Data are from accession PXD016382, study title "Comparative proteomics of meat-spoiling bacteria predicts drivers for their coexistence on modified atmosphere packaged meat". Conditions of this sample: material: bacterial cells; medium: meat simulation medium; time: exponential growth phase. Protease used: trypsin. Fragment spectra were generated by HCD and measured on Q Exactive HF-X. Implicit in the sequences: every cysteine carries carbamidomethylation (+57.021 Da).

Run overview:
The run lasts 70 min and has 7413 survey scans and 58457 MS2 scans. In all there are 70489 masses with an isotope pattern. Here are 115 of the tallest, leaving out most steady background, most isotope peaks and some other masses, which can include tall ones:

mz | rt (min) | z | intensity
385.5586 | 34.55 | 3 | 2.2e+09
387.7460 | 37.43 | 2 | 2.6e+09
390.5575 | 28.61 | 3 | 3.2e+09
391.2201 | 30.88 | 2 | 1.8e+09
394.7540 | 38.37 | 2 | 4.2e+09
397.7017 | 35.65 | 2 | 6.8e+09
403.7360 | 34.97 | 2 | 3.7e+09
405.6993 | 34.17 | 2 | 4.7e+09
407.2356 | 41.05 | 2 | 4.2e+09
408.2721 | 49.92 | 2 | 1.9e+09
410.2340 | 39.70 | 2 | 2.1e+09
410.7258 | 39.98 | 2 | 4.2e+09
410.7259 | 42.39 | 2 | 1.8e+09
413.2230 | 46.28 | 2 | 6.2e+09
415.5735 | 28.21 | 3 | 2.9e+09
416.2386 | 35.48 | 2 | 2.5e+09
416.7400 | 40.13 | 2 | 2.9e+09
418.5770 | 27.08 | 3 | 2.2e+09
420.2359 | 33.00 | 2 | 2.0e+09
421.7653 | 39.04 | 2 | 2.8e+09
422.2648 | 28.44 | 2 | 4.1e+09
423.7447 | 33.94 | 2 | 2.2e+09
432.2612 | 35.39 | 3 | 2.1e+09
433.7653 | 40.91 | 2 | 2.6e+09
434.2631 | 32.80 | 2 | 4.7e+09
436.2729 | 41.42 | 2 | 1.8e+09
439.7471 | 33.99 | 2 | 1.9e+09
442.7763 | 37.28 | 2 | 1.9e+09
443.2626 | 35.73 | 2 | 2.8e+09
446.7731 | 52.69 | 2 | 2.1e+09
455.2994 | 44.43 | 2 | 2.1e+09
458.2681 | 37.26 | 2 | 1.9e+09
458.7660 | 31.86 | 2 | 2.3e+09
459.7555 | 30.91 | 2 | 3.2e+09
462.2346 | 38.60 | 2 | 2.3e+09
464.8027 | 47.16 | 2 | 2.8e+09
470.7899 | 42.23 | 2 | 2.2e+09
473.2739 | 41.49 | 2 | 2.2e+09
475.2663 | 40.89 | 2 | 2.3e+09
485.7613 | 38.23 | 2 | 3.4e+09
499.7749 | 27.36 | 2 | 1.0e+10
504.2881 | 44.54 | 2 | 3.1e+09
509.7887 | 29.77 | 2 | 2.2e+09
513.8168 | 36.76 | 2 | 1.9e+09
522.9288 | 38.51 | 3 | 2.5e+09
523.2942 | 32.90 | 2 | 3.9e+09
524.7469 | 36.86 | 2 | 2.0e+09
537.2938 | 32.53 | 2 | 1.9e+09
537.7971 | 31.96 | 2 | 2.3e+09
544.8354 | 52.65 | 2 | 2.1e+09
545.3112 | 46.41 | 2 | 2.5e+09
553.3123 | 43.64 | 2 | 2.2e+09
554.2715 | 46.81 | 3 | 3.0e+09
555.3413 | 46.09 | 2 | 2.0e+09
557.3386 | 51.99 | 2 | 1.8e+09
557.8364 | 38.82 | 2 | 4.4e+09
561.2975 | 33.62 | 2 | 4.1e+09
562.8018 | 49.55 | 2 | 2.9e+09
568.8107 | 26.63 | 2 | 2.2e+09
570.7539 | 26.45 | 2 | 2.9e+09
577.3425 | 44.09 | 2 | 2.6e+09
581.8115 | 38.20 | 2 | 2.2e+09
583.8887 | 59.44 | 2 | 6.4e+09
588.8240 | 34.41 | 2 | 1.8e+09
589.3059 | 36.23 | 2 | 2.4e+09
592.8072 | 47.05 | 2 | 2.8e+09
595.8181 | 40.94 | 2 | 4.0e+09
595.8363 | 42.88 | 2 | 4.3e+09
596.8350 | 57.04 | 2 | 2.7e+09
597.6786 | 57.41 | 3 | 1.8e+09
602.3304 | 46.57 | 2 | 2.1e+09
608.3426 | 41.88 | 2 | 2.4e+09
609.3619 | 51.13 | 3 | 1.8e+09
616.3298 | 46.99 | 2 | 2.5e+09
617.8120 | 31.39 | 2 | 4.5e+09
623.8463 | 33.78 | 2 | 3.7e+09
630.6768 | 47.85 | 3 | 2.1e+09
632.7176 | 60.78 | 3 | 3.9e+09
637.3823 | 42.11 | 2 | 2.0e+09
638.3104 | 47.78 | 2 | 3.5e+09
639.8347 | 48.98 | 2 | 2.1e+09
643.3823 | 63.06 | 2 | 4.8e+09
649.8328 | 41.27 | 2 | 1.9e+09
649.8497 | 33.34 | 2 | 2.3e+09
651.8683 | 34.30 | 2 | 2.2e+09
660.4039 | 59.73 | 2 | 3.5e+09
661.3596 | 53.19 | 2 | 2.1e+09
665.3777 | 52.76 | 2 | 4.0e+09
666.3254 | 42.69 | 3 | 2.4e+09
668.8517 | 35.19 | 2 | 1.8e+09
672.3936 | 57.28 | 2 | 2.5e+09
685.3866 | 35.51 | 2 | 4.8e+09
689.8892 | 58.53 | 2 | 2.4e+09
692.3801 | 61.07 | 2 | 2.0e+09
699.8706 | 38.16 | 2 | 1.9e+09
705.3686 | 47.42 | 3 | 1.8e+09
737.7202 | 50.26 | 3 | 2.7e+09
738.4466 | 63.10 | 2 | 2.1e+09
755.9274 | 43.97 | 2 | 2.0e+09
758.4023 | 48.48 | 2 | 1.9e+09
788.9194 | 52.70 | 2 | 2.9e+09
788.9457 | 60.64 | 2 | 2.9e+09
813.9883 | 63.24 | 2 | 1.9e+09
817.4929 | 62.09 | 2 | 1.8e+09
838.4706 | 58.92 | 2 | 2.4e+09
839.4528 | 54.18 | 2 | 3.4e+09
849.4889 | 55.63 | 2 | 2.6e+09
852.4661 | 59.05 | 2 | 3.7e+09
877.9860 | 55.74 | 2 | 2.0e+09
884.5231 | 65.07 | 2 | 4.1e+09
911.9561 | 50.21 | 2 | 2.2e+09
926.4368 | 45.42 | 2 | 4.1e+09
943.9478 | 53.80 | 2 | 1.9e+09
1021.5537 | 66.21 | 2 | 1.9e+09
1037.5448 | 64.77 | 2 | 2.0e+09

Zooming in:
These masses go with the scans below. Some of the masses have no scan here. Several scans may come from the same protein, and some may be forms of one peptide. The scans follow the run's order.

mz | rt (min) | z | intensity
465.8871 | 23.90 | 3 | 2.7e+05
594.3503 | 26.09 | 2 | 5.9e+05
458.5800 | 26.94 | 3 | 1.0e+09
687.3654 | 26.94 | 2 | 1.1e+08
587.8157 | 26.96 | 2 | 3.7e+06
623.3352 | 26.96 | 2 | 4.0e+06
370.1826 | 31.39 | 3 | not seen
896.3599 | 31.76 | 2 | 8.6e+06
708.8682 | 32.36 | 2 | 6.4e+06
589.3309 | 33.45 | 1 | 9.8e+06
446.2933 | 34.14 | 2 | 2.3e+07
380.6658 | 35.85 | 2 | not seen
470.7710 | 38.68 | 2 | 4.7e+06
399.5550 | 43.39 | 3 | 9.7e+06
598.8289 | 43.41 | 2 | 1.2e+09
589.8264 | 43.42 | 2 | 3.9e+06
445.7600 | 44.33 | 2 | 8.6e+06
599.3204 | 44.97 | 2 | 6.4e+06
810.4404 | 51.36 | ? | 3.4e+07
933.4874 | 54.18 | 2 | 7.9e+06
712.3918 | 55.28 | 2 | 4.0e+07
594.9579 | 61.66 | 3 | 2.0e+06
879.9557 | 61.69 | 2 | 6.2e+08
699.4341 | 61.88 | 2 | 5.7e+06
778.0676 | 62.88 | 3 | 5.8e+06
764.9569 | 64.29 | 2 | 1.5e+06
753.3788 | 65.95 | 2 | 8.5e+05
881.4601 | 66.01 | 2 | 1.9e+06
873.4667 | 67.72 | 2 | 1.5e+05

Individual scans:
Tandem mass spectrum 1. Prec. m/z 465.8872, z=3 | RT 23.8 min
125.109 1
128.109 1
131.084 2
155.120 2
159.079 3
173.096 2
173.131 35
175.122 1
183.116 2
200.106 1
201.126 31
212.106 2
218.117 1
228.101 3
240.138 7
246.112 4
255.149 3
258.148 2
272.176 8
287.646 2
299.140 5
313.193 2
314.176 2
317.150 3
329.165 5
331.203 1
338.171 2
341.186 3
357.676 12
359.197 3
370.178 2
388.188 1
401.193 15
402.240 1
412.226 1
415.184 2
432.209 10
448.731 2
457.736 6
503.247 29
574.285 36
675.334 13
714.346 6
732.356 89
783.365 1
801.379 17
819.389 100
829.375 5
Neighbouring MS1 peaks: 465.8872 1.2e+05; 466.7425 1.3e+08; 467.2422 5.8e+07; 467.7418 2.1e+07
What it could be:
1. YGQQGSGSGQSPSR (confidence 50%)
From: Hornerin (HRNR, Q86YZ3, Homo sapiens), a common contaminant, if the peptide is right
Matched peaks:
  287.646 y(5)^2
  341.186 y(3)-H2O
  359.197 y(3)
  574.285 y(5)

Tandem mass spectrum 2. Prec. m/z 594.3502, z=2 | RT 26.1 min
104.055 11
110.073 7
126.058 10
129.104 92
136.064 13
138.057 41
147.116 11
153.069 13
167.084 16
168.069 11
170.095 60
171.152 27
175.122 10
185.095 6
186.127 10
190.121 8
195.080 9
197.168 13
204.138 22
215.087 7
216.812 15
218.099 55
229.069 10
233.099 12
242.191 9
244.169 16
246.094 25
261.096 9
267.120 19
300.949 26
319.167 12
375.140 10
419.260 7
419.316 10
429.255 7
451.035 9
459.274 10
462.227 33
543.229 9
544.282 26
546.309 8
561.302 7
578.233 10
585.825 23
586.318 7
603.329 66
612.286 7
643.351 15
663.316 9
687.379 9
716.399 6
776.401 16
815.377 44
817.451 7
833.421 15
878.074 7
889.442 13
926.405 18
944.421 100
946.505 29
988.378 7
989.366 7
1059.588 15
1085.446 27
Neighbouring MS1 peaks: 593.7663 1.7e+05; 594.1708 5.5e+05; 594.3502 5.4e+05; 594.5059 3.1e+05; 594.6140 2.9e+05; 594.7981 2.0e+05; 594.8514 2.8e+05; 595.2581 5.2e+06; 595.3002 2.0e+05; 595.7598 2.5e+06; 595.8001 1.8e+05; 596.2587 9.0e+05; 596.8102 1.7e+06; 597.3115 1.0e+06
What it could be:
1. KIISNNNSIGK (confidence 85%)
From: MepB protein (BTBSAS_60089, A0A1D2LGJ7)
Matched peaks:
  129.104 y(1)-H2O
  147.116 y(1)
  186.127 y(2)-H2O
  204.138 y(2)
  242.191 b(2)
  585.825 p-NH3^2
  833.421 y(8)
  946.505 y(9)
  1059.588 y(10)

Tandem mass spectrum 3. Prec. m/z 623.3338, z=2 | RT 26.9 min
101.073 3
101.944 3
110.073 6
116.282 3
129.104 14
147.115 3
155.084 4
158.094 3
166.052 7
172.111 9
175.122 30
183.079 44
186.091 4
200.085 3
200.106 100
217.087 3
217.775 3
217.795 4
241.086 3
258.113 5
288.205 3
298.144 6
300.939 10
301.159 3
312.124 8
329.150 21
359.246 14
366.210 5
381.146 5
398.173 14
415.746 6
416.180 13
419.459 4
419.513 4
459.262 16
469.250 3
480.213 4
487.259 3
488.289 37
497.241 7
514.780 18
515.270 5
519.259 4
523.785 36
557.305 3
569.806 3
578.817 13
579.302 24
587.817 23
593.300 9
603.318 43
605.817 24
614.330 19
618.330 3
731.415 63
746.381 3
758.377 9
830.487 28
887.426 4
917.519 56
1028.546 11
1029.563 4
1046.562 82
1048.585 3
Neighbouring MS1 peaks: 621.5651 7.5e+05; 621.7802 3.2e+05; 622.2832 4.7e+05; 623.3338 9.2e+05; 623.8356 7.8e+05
What it could be:
1. AQESVKDEAIR (confidence 99%)
From: Small ribosomal subunit protein uS2 (rpsB, A0A1D2K665)
Matched peaks:
  101.073 Q immonium
  158.094 y(1)-NH3
  172.111 a(2)
  175.122 y(1)
  183.079 b(2)-NH3
  200.106 b(2)
  217.087 ES internal
  258.113 QE internal
  288.205 y(2)
  301.159 a(3)
  312.124 b(3)-NH3
  329.150 b(3)
  359.246 y(3)
  366.210 y(6)^2
  398.173 b(4)-H2O
  415.746 y(7)^2
  416.180 b(4)
  459.262 y(8)^2
  488.289 y(4)
  497.241 b(5)-H2O
  514.780 y(9)-H2O^2
  515.270 y(9)-NH3^2
  523.785 y(9)^2
  579.302 y(10)-NH3^2
  587.817 y(10)^2
  603.318 y(5)
  614.330 p-H2O^2
  731.415 y(6)
  758.377 b(7)
  830.487 y(7)
  887.426 b(8)
  917.519 y(8)
  1028.546 y(9)-H2O
  1046.562 y(9)

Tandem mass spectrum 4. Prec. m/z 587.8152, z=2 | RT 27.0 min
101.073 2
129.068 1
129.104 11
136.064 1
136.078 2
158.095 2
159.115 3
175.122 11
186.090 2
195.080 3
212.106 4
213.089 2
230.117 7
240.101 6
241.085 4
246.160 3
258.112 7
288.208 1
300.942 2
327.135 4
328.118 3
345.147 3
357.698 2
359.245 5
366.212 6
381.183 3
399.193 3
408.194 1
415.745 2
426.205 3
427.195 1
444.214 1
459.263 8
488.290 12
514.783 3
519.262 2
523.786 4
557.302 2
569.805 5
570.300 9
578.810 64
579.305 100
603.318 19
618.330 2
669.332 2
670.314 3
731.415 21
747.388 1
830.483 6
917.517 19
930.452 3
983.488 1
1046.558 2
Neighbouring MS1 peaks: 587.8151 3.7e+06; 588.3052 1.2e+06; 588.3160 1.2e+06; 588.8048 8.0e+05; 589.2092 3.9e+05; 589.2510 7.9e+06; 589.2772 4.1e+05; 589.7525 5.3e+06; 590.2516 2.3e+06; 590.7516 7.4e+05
Against scan 3, the neutral mass is about 71.04 Da lighter. The two peak together, so the shorter may have broken off the longer in the ion source. Recurring here: scan 3's y(6), y(6)^2, y(7), y(7)^2, y(8), y(8)^2, y(9) and y(9)^2. Moved by the same mass: that scan's b(3) to 258.112 (b(2) here), b(4) to 345.147 (b(3) here).
What it could be:
1. QESVKDEAIR (confidence 99%)
From: Small ribosomal subunit protein uS2 (rpsB, A0A1D2K665)
Matched peaks:
  101.073 a(1)
  158.095 y(1)-NH3
  175.122 y(1)
  230.117 a(2)
  240.101 b(2)-H2O
  241.085 b(2)-NH3
  258.112 b(2)
  288.208 y(2)
  327.135 b(3)-H2O
  328.118 b(3)-NH3
  345.147 b(3)
  357.698 y(6)-NH3^2
  359.245 y(3)
  366.212 y(6)^2
  415.745 y(7)^2
  426.205 b(4)-H2O
  444.214 b(4)
  459.263 y(8)^2
  488.290 y(4)
  514.783 y(9)-H2O^2
  523.786 y(9)^2
  578.810 p-H2O^2
  579.305 p-NH3^2
  603.318 y(5)
  669.332 b(6)-H2O
  670.314 b(6)-NH3
  731.415 y(6)
  830.483 y(7)
  917.517 y(8)
  983.488 b(9)-NH3
  1046.558 y(9)

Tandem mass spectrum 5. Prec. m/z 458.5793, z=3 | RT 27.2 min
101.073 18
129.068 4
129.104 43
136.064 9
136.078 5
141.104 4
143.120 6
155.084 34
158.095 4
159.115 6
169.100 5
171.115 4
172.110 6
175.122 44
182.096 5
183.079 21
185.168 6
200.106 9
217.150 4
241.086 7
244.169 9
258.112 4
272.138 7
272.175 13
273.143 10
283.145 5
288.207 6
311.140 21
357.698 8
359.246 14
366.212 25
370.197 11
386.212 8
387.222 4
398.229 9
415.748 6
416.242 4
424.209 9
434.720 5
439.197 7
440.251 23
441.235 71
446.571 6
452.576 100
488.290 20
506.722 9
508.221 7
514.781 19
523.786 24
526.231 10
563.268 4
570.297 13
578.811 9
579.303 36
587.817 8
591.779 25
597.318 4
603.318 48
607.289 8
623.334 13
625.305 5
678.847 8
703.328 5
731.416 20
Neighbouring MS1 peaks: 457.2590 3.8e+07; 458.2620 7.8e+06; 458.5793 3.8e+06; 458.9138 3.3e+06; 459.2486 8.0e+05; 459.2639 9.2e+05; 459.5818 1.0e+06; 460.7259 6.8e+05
Relative to scan 3, this peptide measures about 128.06 Da heavier. The two peak together, so the shorter may have broken off the longer in the ion source. Shared peaks include that scan's y(3), y(4), y(5), y(6), y(6)^2, y(7)^2, y(9)^2 and y(10)^2.
What it could be:
1. QAQESVKDEAIR (confidence 99%)
From: Small ribosomal subunit protein uS2 (rpsB, A0A1D2K665)
Matched peaks:
  101.073 a(1)
  158.095 y(1)-NH3
  172.110 a(2)
  175.122 y(1)
  182.096 b(2)-H2O
  183.079 b(2)-NH3
  200.106 b(2)
  258.112 QE internal
  288.207 y(2)
  311.140 b(3)-NH3
  357.698 y(6)-NH3^2
  359.246 y(3)
  366.212 y(6)^2
  386.212 b(7)^2
  415.748 y(7)^2
  434.720 b(8)-H2O^2
  439.197 b(4)-H2O
  452.576 p-H2O^3
  488.290 y(4)
  514.781 y(9)-H2O^2
  523.786 y(9)^2
  526.231 b(5)-H2O
  578.811 y(10)-H2O^2
  579.303 y(10)-NH3^2
  587.817 y(10)^2
  603.318 y(5)
  623.334 y(11)^2
  625.305 b(6)-H2O
  731.416 y(6)

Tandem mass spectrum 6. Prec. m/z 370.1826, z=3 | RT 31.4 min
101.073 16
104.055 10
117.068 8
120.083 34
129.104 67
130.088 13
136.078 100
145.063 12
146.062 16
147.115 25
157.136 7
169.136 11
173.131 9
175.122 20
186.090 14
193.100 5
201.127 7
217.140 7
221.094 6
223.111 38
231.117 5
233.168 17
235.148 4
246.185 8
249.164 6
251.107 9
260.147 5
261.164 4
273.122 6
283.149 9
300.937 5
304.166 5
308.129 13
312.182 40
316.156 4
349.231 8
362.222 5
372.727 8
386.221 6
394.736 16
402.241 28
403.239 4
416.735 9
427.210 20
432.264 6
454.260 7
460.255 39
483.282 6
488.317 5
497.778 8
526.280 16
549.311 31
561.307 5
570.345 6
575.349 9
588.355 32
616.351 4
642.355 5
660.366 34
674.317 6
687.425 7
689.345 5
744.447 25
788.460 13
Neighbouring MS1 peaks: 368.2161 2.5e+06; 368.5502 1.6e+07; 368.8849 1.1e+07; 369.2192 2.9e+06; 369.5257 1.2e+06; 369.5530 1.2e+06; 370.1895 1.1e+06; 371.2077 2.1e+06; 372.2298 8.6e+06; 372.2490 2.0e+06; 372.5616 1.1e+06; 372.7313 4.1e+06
What it could be:
1. SGQFYVN(deam)HR (confidence 99%)
From: Small ribosomal subunit protein uS2 (rpsB, A0A1D2K665)
Matched peaks:
  101.073 Q immonium
  117.068 a(2)
  120.083 F immonium
  136.078 Y immonium
  145.063 b(2)
  175.122 y(1)
  273.122 b(3)
  312.182 y(2)
  427.210 y(3)
  526.280 y(4)
  689.345 y(5)

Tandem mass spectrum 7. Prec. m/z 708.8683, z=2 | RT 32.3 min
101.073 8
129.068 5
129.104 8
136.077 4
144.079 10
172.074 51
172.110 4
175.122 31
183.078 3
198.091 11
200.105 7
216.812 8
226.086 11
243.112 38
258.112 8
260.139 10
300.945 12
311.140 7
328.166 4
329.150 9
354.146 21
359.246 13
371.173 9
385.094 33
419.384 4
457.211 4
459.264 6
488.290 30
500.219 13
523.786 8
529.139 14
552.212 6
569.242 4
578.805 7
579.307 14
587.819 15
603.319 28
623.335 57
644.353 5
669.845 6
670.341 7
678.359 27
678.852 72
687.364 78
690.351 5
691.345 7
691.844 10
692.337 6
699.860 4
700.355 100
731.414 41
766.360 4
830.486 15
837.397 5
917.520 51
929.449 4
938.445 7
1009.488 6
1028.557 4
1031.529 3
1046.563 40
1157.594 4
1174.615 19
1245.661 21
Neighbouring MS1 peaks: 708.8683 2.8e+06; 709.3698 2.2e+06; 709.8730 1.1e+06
Relative to scan 5, the neutral mass is about 43.01 Da heavier. Shared peaks include that scan's y(1), y(3), y(4), y(5), y(6), y(9)^2, y(10)^2 and y(11)^2. Moved by the same mass: scan 5's b(2) to 243.112.
What it could be:
1. (carb)-QAQESVKDEAIR (confidence 90%)
From: Small ribosomal subunit protein uS2 (rpsB, A0A1D2K665)
Matched peaks:
  101.073 Q immonium
  144.079 a(1)
  172.074 b(1)
  172.110 AQ-CO internal
  175.122 y(1)
  200.105 AQ internal
  226.086 b(2)-NH3
  243.112 b(2)
  258.112 QE internal
  311.140 AQE-H2O internal
  329.150 AQE internal
  354.146 b(3)-NH3
  359.246 y(3)
  371.173 b(3)
  459.264 y(8)^2
  488.290 y(4)
  500.219 b(4)
  523.786 y(9)^2
  569.242 b(5)-H2O
  578.805 y(10)-H2O^2
  579.307 y(10)-NH3^2
  587.819 y(10)^2
  603.319 y(5)
  623.335 y(11)^2
  699.860 p-H2O^2
  700.355 p-NH3^2
  731.414 y(6)
  830.486 y(7)
  917.520 y(8)
  929.449 b(8)
  1028.557 y(9)-H2O
  1046.563 y(9)
  1157.594 y(10)-NH3
  1174.615 y(10)
  1245.661 y(11)

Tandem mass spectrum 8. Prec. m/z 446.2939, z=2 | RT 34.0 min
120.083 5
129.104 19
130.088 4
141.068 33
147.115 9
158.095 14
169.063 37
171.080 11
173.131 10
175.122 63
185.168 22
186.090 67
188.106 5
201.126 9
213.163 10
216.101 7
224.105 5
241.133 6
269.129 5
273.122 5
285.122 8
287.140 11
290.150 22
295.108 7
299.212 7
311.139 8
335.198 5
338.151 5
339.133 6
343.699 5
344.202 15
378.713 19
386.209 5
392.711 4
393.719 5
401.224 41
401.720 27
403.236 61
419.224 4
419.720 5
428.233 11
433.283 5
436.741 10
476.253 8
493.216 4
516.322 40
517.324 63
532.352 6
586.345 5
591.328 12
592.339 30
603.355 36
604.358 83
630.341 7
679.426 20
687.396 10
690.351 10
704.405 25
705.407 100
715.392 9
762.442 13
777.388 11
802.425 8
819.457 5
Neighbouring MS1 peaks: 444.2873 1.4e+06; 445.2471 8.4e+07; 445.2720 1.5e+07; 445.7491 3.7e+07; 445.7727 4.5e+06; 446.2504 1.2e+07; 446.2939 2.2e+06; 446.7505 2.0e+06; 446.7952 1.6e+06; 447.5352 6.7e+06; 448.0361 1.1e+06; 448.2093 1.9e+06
What it could be:
1. VLFVGTKK (confidence 90%)
From: Small ribosomal subunit protein uS2 (rpsB, A0A1D2K665)
Matched peaks:
  120.083 F immonium
  129.104 y(1)-H2O
  130.088 y(1)-NH3
  147.115 y(1)
  185.168 a(2)
  213.163 b(2)
  433.283 y(4)
  516.322 b(5)
  532.352 y(5)
  679.426 y(6)

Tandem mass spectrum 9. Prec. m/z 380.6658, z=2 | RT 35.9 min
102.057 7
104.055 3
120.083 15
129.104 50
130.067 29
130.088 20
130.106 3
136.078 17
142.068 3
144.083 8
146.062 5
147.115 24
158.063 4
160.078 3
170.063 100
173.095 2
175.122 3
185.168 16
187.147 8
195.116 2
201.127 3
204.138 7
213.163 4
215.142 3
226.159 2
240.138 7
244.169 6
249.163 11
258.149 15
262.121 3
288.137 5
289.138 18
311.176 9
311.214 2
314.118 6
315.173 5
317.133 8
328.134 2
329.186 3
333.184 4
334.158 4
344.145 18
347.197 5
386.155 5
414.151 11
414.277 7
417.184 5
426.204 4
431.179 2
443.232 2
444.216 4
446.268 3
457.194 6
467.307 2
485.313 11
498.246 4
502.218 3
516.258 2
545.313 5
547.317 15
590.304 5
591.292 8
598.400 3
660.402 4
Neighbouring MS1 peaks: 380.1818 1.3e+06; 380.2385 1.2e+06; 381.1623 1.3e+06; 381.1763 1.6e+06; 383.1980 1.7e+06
What it could be: unknown

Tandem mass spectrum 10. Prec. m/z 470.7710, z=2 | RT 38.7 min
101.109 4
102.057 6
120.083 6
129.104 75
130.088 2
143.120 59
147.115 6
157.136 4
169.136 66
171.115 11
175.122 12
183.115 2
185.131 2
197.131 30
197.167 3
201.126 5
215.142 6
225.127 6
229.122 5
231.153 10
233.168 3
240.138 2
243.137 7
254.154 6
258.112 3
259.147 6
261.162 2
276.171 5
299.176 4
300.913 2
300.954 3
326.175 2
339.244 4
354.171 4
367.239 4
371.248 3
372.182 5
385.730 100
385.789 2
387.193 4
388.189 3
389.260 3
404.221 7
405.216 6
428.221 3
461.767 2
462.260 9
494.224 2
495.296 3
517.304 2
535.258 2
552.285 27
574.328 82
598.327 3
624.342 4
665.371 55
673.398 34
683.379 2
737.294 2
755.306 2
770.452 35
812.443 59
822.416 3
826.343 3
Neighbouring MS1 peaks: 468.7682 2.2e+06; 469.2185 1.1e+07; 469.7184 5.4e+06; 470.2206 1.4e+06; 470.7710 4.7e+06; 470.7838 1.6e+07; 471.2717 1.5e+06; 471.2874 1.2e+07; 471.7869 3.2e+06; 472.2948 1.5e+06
What it could be:
1. KFIFTER (confidence 90%)
From: Small ribosomal subunit protein uS2 (rpsB, A0A1D2K665)
Matched peaks:
  101.109 a(1)
  102.057 E immonium
  120.083 F immonium
  175.122 y(1)
  259.147 b(2)-NH3
  276.171 b(2)
  371.248 b(3)-H2O
  388.189 y(3)-NH3
  389.260 b(3)
  405.216 y(3)
  461.767 p-H2O^2
  462.260 p-NH3^2
  535.258 y(4)-NH3
  552.285 y(4)
  665.371 y(5)
  812.443 y(6)
Probably mixed in: GIPVGIQEK [z=2] - y(1) 147.115, b(2) 171.115, b(4) 367.239, y(3) 404.221, y(4) 517.304, y(5) 574.328, y(6) 673.398, y(7) 770.452

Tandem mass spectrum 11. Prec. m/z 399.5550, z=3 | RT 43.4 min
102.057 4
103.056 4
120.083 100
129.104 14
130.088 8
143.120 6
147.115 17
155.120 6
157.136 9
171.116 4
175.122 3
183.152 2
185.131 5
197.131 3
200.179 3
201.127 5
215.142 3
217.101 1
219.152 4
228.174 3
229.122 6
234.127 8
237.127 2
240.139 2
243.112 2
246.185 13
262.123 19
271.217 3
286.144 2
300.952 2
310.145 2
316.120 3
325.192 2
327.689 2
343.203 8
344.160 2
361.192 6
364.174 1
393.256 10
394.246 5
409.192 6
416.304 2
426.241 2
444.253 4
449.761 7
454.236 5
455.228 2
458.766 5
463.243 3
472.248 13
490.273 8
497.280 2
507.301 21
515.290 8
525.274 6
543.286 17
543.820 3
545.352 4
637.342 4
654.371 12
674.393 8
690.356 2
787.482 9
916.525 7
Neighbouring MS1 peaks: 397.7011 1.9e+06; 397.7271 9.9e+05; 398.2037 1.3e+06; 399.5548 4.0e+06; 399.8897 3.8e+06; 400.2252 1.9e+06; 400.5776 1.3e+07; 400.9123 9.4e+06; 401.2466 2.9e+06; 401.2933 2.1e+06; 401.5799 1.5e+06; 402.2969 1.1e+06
What it could be:
1. KVDEAFNFVK (confidence 99%)
From: Small ribosomal subunit protein uS2 (rpsB, A0A1D2K665)
Matched peaks:
  102.057 E immonium
  120.083 F immonium
  129.104 y(1)-H2O
  130.088 y(1)-NH3
  147.115 y(1)
  197.131 y(3)^2
  200.179 a(2)
  228.174 b(2)
  234.127 FN-CO internal
  246.185 y(2)
  262.123 FN internal
  316.120 DEA internal
  325.192 b(3)-H2O
  327.689 y(5)^2
  343.203 b(3)
  361.192 NFV internal
  393.256 y(3)
  409.192 FNF internal
  444.253 a(4)
  454.236 b(4)-H2O
  472.248 b(4)
  490.273 y(4)-NH3
  507.301 y(4)
  515.290 a(5)
  525.274 b(5)-H2O
  543.286 b(5)
  637.342 y(5)-NH3
  654.371 y(5)
  690.356 b(6)

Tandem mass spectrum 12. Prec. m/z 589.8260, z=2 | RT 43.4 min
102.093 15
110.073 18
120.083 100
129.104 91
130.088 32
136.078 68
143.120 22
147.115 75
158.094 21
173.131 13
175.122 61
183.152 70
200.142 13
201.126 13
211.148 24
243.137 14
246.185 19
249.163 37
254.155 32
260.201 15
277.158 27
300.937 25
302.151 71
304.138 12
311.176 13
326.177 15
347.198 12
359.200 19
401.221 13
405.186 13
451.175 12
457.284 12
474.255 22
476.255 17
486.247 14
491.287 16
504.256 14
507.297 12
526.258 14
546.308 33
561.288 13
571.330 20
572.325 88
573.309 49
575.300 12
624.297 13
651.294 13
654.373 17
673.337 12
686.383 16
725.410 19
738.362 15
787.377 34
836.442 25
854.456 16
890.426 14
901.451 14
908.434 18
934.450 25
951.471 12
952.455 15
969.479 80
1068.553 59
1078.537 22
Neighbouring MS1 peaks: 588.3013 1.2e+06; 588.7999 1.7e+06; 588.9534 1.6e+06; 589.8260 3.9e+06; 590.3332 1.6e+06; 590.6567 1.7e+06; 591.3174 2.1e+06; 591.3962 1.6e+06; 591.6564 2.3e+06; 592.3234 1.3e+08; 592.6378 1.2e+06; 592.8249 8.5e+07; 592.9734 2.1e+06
What it could be: unassigned

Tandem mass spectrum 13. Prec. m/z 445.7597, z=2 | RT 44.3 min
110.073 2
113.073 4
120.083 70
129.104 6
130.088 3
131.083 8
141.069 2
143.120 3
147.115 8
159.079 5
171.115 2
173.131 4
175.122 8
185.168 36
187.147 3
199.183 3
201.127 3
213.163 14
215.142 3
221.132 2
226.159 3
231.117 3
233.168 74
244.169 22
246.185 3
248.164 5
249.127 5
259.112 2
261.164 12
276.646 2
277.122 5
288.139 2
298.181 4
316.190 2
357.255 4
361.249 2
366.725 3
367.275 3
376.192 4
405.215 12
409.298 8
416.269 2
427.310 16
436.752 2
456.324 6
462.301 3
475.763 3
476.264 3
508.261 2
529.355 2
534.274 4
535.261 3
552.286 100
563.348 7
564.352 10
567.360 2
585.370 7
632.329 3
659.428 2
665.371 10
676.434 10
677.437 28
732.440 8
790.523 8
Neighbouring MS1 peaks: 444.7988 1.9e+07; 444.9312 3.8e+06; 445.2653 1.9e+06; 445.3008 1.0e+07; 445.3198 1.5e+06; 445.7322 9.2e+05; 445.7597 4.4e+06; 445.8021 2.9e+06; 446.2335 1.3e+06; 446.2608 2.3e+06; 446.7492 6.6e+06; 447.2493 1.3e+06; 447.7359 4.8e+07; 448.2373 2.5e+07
What it could be:
1. GTFEVLPK (confidence 95%)
From: Small ribosomal subunit protein uS2 (rpsB, A0A1D2K665)
Matched peaks:
  120.083 F immonium
  129.104 y(1)-H2O
  130.088 y(1)-NH3
  131.083 a(2)
  141.069 b(2)-H2O
  147.115 y(1)
  159.079 b(2)
  226.159 y(2)-H2O
  244.169 y(2)
  288.139 b(3)-H2O
  357.255 y(3)
  366.725 y(6)^2
  376.192 FEV internal
  436.752 p-H2O^2
  456.324 y(4)
  567.360 y(5)-H2O
  585.370 y(5)
  732.440 y(6)

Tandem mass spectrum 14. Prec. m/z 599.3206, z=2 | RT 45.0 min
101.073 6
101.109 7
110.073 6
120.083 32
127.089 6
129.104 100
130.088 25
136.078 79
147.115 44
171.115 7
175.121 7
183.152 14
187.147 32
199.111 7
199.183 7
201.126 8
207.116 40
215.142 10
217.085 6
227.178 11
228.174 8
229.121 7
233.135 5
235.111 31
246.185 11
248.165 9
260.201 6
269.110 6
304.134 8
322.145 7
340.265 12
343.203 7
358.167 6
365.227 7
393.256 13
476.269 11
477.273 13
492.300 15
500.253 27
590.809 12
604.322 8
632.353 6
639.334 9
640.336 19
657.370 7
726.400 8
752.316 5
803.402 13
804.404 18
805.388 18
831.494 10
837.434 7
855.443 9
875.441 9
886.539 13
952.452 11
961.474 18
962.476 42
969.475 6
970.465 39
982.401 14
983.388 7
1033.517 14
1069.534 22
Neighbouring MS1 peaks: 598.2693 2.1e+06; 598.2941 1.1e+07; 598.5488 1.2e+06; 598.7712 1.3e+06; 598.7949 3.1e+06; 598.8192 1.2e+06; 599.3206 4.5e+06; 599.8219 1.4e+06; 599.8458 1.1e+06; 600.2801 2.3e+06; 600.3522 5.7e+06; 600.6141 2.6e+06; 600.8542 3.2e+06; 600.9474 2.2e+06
Against scan 11, this peptide measures about 0.98 Da heavier. The peaks in common include scan 11's b(2), b(3), y(1), y(2) and y(3).
What it could be:
1. KVDEAFN(deam)FVK (confidence 98%)
From: Small ribosomal subunit protein uS2 (rpsB, A0A1D2K665)
Matched peaks:
  101.109 a(1)
  120.083 F immonium
  129.104 y(1)-H2O
  130.088 y(1)-NH3
  147.115 y(1)
  228.174 b(2)
  246.185 y(2)
  343.203 b(3)
  393.256 y(3)
  590.809 p-NH3^2
  726.400 y(6)
  805.388 b(7)
  837.434 y(7)-H2O
  855.443 y(7)
  952.452 b(8)
  970.465 y(8)
  1033.517 b(9)-H2O
  1069.534 y(9)

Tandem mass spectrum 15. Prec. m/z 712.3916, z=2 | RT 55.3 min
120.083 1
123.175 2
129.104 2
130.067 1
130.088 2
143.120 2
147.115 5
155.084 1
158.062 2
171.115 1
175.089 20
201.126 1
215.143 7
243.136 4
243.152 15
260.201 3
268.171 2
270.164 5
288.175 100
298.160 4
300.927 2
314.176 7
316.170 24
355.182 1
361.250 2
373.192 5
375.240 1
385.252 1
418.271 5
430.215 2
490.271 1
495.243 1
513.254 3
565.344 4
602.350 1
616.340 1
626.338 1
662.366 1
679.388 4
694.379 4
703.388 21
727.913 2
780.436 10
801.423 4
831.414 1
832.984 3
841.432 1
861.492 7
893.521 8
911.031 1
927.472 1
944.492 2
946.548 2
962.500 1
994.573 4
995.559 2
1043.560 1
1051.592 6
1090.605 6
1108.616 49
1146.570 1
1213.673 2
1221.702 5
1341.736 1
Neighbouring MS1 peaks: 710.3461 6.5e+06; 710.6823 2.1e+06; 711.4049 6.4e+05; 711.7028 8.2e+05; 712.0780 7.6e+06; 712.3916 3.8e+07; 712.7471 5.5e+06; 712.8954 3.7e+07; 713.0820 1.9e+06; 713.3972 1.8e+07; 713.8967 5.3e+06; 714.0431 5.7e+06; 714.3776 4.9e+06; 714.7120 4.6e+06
What it could be:
1. W(ox)LGGTLTNFGTIK (confidence 90%)
From: Small ribosomal subunit protein uS2 (rpsB, A0A1D2K665)
Matched peaks:
  120.083 F immonium
  129.104 y(1)-H2O
  130.088 y(1)-NH3
  143.120 LG-CO internal
  147.115 y(1)
  171.115 LG internal
  175.089 a(1)
  215.143 TL internal
  260.201 y(2)
  288.175 a(2)
  298.160 b(2)-H2O
  316.170 b(2)
  355.182 b(3)-H2O
  361.250 y(3)
  373.192 b(3)
  418.271 y(4)
  430.215 b(4)
  513.254 b(5)-H2O
  565.344 y(5)
  602.350 y(12)-H2O^2
  626.338 b(6)-H2O
  662.366 y(6)-NH3
  679.388 y(6)
  703.388 p-H2O^2
  780.436 y(7)
  841.432 b(8)-H2O
  893.521 y(8)
  994.573 y(9)
  1051.592 y(10)
  1090.605 y(11)-H2O
  1108.616 y(11)
  1146.570 b(11)-H2O
  1221.702 y(12)

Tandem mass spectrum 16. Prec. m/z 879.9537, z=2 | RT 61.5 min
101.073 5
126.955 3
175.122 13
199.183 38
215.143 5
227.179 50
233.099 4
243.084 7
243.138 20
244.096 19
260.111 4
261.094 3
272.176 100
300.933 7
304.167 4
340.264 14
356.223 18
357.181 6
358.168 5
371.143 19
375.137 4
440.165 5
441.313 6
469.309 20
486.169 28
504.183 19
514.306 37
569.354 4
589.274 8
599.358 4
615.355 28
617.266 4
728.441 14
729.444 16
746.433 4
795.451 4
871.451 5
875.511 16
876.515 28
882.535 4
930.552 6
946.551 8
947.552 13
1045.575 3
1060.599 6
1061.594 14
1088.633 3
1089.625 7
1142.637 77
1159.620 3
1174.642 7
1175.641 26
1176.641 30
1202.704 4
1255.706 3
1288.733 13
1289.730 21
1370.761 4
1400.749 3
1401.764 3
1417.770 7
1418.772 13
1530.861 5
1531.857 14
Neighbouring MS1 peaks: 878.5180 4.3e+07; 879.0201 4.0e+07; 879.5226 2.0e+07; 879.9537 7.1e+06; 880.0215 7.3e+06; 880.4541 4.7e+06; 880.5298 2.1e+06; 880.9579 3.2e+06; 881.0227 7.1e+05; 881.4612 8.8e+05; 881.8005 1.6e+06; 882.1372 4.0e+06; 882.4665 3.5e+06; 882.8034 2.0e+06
What it could be:
1. EMQDIPDALFIVDPR (confidence 99%)
From: Small ribosomal subunit protein uS2 (rpsB, A0A1D2K665)
Matched peaks:
  101.073 Q immonium
  175.122 y(1)
  233.099 a(2)
  243.084 b(2)-H2O
  261.094 b(2)
  272.176 y(2)
  357.181 QDI internal
  371.143 b(3)-H2O
  375.137 MQD internal
  486.169 b(4)-H2O
  504.183 b(4)
  589.274 a(5)
  599.358 y(5)
  617.266 b(5)
  746.433 y(6)
  930.552 y(8)
  1045.575 y(9)
  1142.637 y(10)
  1370.761 y(12)
Probably mixed in: IILELNNAFITPIER [z=2] - b(2) 227.179, y(2) 304.167, b(3) 340.264, b(4) 469.309, y(4) 514.306, y(5) 615.355, y(6) 728.441, y(7) 875.511, y(8) 946.551, y(9) 1060.599, y(10) 1174.642

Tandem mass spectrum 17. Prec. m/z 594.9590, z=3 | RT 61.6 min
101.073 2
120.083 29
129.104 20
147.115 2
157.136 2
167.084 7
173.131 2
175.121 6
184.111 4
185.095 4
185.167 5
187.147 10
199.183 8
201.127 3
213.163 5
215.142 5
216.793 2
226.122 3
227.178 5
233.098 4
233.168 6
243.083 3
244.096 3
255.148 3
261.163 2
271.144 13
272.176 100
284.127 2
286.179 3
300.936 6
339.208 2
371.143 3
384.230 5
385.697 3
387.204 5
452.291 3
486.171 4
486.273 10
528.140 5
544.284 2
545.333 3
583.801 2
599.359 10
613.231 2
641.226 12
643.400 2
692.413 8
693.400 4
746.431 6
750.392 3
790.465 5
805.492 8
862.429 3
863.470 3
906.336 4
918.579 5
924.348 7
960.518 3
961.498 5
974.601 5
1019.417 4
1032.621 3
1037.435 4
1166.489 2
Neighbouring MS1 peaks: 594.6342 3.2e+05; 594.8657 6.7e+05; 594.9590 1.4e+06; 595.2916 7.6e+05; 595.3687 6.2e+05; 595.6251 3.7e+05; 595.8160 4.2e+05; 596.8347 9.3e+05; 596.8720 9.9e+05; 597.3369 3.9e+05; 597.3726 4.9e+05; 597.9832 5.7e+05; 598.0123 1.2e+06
Relative to scan 16, the neutral mass is about 23.96 Da heavier. Shared peaks include that scan's y(1), y(2), y(5) and y(6). Moved by the same mass: that scan's b(4) to 528.140, b(5) to 641.226.
What it could be:
1. EMQDIPDALFIVDPR + an aluminium ion in place of three protons (+23.958 Da) (site open) (confidence 90%)
From: Small ribosomal subunit protein uS2 (rpsB, A0A1D2K665)
Matched peaks:
  101.073 Q immonium
  120.083 F immonium
  175.121 y(1)
  185.167 IV-CO internal
  213.163 IV internal
  233.168 LF-CO internal
  244.096 QD internal
  255.148 y(2)-NH3
  261.163 LF internal
  272.176 y(2)
  284.127 PDA internal
  387.204 y(3)
  486.273 y(4)
  528.140 b(4)
  544.284 PDALF internal
  599.359 y(5)
  613.231 a(5)
  641.226 b(5)
  746.431 y(6)
  906.336 b(8)-H2O
  924.348 b(8)
  1019.417 b(9)-H2O
  1037.435 b(9)
  1166.489 b(10)-H2O

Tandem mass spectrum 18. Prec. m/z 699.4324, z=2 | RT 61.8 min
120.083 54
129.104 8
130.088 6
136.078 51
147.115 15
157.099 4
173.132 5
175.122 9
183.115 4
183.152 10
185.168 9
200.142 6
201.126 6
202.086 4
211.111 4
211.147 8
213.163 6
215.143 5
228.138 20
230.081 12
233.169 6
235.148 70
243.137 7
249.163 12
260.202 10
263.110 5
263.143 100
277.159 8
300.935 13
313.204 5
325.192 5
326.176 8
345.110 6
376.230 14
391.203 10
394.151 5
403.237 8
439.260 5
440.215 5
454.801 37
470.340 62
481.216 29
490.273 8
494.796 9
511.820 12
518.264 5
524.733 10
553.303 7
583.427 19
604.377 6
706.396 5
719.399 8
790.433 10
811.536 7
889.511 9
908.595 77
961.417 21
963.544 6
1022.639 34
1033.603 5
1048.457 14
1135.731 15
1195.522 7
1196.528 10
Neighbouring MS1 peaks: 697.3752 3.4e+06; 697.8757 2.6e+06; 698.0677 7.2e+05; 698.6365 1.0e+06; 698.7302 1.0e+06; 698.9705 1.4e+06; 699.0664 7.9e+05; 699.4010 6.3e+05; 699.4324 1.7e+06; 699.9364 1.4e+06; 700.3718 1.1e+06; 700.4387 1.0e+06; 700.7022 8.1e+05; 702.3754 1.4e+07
What it could be:
1. VYINPIDIPILK (confidence 99%)
From: MepB protein (BTBSAS_60089, A0A1D2LGJ7)
Matched peaks:
  129.104 y(1)-H2O
  130.088 y(1)-NH3
  136.078 Y immonium
  147.115 y(1)
  183.152 PI-CO internal
  200.142 IN-CO internal
  211.147 PI internal
  228.138 IN internal
  235.148 a(2)
  249.163 YI-CO internal
  260.202 y(2)
  263.143 b(2)
  277.159 YI internal
  325.192 INP internal
  326.176 PID internal
  376.230 b(3)
  391.203 YIN internal
  439.260 PIDI internal
  454.801 y(8)^2
  470.340 y(4)
  490.273 b(4)
  511.820 y(9)^2
  583.427 y(5)
  811.536 y(7)
  908.595 y(8)
  1022.639 y(9)
  1135.731 y(10)

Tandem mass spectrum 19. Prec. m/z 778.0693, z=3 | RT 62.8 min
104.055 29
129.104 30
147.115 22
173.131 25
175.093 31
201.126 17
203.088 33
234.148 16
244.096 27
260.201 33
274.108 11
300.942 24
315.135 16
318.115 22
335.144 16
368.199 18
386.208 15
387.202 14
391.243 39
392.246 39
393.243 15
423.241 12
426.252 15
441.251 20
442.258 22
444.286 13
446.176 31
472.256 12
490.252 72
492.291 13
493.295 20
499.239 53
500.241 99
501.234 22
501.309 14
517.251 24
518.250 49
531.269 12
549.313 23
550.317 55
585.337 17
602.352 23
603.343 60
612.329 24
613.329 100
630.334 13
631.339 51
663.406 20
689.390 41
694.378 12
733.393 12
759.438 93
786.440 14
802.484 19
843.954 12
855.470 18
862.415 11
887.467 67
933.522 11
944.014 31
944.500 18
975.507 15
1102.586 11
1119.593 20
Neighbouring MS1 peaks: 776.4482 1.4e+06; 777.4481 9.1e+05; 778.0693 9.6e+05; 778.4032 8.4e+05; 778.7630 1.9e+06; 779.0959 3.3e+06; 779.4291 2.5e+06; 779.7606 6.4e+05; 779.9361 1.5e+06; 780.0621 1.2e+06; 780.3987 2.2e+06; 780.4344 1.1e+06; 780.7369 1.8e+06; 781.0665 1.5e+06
What it could be:
1. MADQISDAILDAILEKDPM(ox)AR (confidence 99%)
From: S-adenosylmethionine synthase (metK, A0A1D2LKG8)
Matched peaks:
  104.055 M immonium
  175.093 a(2)
  203.088 b(2)
  274.108 SDA internal
  315.135 ADQ internal
  318.115 b(3)
  426.252 y(4)-CH4SO
  446.176 b(4)
  490.252 y(4)
  694.378 y(12)^2
  786.440 y(14)^2
  843.954 y(15)^2
  855.470 y(16)-CH4SO^2
  862.415 y(7)
  887.467 y(16)^2
  944.014 y(17)^2
  975.507 y(8)
Probably mixed in: VKYPDVSLAELGEMLSTGPISK [z=3] - y(1) 147.115, y(2) 234.148, y(4) 444.286, y(5) 501.309, y(7) 689.390, y(8) 802.484, y(9) 933.522, y(11) 1119.593

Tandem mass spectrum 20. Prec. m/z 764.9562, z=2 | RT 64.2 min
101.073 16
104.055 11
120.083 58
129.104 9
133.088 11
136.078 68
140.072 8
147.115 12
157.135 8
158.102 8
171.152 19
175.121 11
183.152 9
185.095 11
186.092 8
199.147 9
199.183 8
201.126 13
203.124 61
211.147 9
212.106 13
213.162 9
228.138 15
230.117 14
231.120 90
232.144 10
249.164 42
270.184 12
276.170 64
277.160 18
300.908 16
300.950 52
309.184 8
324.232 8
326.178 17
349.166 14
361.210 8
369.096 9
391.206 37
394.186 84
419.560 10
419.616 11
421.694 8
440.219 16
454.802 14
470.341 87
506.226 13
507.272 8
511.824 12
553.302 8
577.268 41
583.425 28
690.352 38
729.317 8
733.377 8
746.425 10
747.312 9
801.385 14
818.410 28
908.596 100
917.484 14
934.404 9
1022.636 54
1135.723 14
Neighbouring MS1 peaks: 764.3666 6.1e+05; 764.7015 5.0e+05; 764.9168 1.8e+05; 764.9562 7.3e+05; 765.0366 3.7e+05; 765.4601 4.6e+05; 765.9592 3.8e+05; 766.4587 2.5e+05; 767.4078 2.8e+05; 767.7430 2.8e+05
Relative to scan 18, this peptide measures about 131.05 Da heavier. Recurring here: that scan's y(1), y(4), y(5), y(8), y(8)^2, y(9), y(9)^2 and y(10). Shifted by that mass: that scan's b(2) to 394.186 (b(3) here), b(3) to 507.272 (b(4) here).
What it could be:
1. MVYINPIDIPILK (confidence 99%)
From: MepB protein (BTBSAS_60089, A0A1D2LGJ7)
Matched peaks:
  104.055 M immonium
  129.104 y(1)-H2O
  136.078 Y immonium
  147.115 y(1)
  183.152 PI-CO internal
  203.124 a(2)
  211.147 PI internal
  212.106 NP internal
  228.138 IN internal
  231.120 b(2)
  249.164 YI-CO internal
  277.160 YI internal
  324.232 IPI internal
  326.178 PID internal
  391.206 YIN internal
  394.186 b(3)
  440.219 NPID internal
  454.802 y(8)^2
  470.341 y(4)
  507.272 b(4)
  511.824 y(9)^2
  583.425 y(5)
  908.596 y(8)
  1022.636 y(9)
  1135.723 y(10)

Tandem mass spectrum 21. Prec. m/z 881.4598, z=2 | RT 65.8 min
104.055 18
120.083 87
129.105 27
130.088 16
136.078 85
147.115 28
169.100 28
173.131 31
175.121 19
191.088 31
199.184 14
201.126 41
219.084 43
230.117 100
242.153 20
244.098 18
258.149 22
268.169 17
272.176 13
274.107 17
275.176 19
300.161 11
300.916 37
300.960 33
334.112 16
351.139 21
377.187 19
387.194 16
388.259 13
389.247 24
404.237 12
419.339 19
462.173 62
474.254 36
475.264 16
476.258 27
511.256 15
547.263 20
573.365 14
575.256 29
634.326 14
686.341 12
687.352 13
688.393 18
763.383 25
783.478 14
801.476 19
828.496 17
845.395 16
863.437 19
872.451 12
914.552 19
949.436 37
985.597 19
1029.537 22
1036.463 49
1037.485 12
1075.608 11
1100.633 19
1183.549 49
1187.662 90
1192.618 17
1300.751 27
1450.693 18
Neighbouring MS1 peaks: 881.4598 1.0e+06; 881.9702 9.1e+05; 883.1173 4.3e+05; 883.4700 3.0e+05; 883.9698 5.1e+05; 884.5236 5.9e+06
What it could be:
1. M(ox)ADQISDAILDAILEK (confidence 90%)
From: S-adenosylmethionine synthase (metK, A0A1D2LKG8)
Matched peaks:
  104.055 M immonium
  129.105 y(1)-H2O
  130.088 y(1)-NH3
  147.115 y(1)
  191.088 a(2)
  219.084 b(2)
  258.149 y(2)-H2O
  274.107 SDA internal
  300.161 DAI internal
  334.112 b(3)
  387.194 ISDA internal
  389.247 y(3)
  462.173 b(4)
  511.256 b(5)-CH4SO
  547.263 a(5)
  573.365 y(5)
  575.256 b(5)
  688.393 y(6)
  783.478 y(7)-H2O
  801.476 y(7)
  872.451 p-H2O^2
  914.552 y(8)
  985.597 y(9)
  1100.633 y(10)
  1187.662 y(11)
  1300.751 y(12)
Probably mixed in: TVIGLAEVMDYPAVFSGEEDMIQK [z=3] - b(2) 201.126, y(2) 275.176, y(3) 388.259, y(5) 634.326, y(8) 949.436, b(10) 1029.537, y(10) 1183.549

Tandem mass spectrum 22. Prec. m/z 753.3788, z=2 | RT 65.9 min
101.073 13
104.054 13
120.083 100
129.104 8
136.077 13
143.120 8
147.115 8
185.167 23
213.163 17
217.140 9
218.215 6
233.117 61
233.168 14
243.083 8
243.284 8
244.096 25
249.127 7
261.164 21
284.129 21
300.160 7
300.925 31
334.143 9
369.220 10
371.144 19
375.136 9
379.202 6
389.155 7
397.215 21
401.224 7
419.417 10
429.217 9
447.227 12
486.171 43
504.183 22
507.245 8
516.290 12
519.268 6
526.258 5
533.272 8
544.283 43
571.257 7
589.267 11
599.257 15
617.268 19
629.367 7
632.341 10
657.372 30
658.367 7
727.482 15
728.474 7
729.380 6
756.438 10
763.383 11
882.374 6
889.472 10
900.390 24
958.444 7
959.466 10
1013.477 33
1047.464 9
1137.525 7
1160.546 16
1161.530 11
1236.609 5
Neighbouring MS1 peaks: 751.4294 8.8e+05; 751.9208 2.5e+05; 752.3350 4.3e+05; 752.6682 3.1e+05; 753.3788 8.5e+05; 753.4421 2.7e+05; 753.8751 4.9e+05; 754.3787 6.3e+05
Relative to scan 16, this peptide measures about 253.15 Da lighter. The peaks in common include that scan's b(4) and b(5). Shifted by that mass: that scan's y(10) to 889.472 (y(8) here).
What it could be:
1. EMQDIPDALFIVD (confidence 99%)
From: Small ribosomal subunit protein uS2 (rpsB, A0A1D2K665)
Matched peaks:
  101.073 Q immonium
  104.054 M immonium
  120.083 F immonium
  185.167 IV-CO internal
  213.163 IV internal
  233.117 y(2)
  233.168 LF-CO internal
  243.083 b(2)-H2O
  244.096 QD internal
  261.164 LF internal
  284.129 PDA internal
  300.160 DAL internal
  371.144 b(3)-H2O
  375.136 MQD internal
  389.155 b(3)
  397.215 IPDA internal
  447.227 DALF internal
  486.171 b(4)-H2O
  504.183 b(4)
  544.283 PDALF internal
  599.257 b(5)-H2O
  617.268 b(5)
  657.372 PDALFI internal
  882.374 b(8)-H2O
  889.472 y(8)
  900.390 b(8)
  1013.477 b(9)
  1160.546 b(10)

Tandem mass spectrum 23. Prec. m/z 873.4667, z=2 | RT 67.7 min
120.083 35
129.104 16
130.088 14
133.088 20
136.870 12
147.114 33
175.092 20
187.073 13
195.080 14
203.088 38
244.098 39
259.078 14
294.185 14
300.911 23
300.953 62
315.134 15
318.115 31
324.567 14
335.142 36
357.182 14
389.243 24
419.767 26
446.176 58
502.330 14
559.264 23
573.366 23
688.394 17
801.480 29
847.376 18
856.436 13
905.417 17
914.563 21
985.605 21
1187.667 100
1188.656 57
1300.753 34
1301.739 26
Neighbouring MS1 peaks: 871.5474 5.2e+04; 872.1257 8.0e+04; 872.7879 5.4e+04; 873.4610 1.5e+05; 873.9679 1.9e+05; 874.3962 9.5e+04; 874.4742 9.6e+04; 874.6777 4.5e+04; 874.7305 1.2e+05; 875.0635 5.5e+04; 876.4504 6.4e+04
Against scan 21, this peptide measures about 15.99 Da lighter. The peaks in common include that scan's y(3), y(5), y(6), y(7), y(8), y(9), y(11) and y(12). Moved by the same mass: scan 21's b(4) to 446.176, b(5) to 559.264.
What it could be:
1. MADQISDAILDAILEK (confidence 99%)
From: S-adenosylmethionine synthase (metK, A0A1D2LKG8)
Matched peaks:
  129.104 y(1)-H2O
  130.088 y(1)-NH3
  147.114 y(1)
  175.092 a(2)
  187.073 AD internal
  203.088 b(2)
  244.098 DQ internal
  315.134 ADQ internal
  318.115 b(3)
  357.182 DQI internal
  389.243 y(3)
  446.176 b(4)
  502.330 y(4)
  559.264 b(5)
  573.366 y(5)
  688.394 y(6)
  801.480 y(7)
  914.563 y(8)
  985.605 y(9)
  1187.667 y(11)
  1300.753 y(12)

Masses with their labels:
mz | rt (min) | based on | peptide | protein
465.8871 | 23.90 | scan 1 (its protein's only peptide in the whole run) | YGQQGSGSGQSPSR (only a guess) | HRNR of Homo sapiens, a contaminant, if the peptide is right (rests on one peptide)
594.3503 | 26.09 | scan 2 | KIISNNNSIGK | MepB protein (A0A1D2LGJ7)
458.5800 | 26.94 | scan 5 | QAQESVKDEAIR | rpsB
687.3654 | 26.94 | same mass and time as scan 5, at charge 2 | QAQESVKDEAIR | rpsB
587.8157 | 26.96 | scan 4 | QESVKDEAIR | rpsB
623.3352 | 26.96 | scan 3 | AQESVKDEAIR | rpsB
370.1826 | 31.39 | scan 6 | SGQFYVN(deam)HR | rpsB
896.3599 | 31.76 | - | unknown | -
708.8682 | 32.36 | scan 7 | (carb)-QAQESVKDEAIR | rpsB
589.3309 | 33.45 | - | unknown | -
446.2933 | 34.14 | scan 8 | VLFVGTKK | rpsB
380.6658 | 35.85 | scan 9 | unknown | -
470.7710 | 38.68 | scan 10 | KFIFTER | rpsB
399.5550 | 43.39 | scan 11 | KVDEAFNFVK | rpsB
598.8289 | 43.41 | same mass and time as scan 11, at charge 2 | KVDEAFNFVK | rpsB
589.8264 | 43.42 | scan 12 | unknown | -
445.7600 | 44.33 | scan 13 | GTFEVLPK | rpsB
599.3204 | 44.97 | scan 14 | KVDEAFN(deam)FVK | rpsB
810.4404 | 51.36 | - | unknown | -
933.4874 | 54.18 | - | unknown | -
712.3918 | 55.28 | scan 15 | W(ox)LGGTLTNFGTIK | rpsB
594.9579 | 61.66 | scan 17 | EMQDIPDALFIVDPR plus an aluminium ion in place of three protons (+23.958 Da), site not determined | rpsB
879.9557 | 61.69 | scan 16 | EMQDIPDALFIVDPR | rpsB
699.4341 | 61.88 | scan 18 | VYINPIDIPILK | MepB protein (A0A1D2LGJ7)
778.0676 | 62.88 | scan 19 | MADQISDAILDAILEKDPM(ox)AR | metK
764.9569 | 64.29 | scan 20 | MVYINPIDIPILK | MepB protein (A0A1D2LGJ7)
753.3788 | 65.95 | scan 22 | EMQDIPDALFIVD | rpsB
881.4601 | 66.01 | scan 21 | M(ox)ADQISDAILDAILEK | metK
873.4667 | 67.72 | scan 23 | MADQISDAILDAILEK | metK

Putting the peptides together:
- Scans 2, 18 and 20: 3 peptides of MepB protein (BTBSAS_60089, A0A1D2LGJ7). These scans cover residues 1-13 and 110-120 of its 161 residues.
- Scans 3, 4, 5, 6, 7, 8, 10, 11, 13, 14, 15, 16, 17 and 22: 11 peptides of Small ribosomal subunit protein uS2 (rpsB, A0A1D2K665). These scans cover residues 29-35, 49-58, 67-108, 124-131 and 153-167 of its 243 residues.
- Scans 19, 21 and 23: 2 peptides of S-adenosylmethionine synthase (metK, A0A1D2LKG8). These scans cover residues 21-41 of its 398 residues.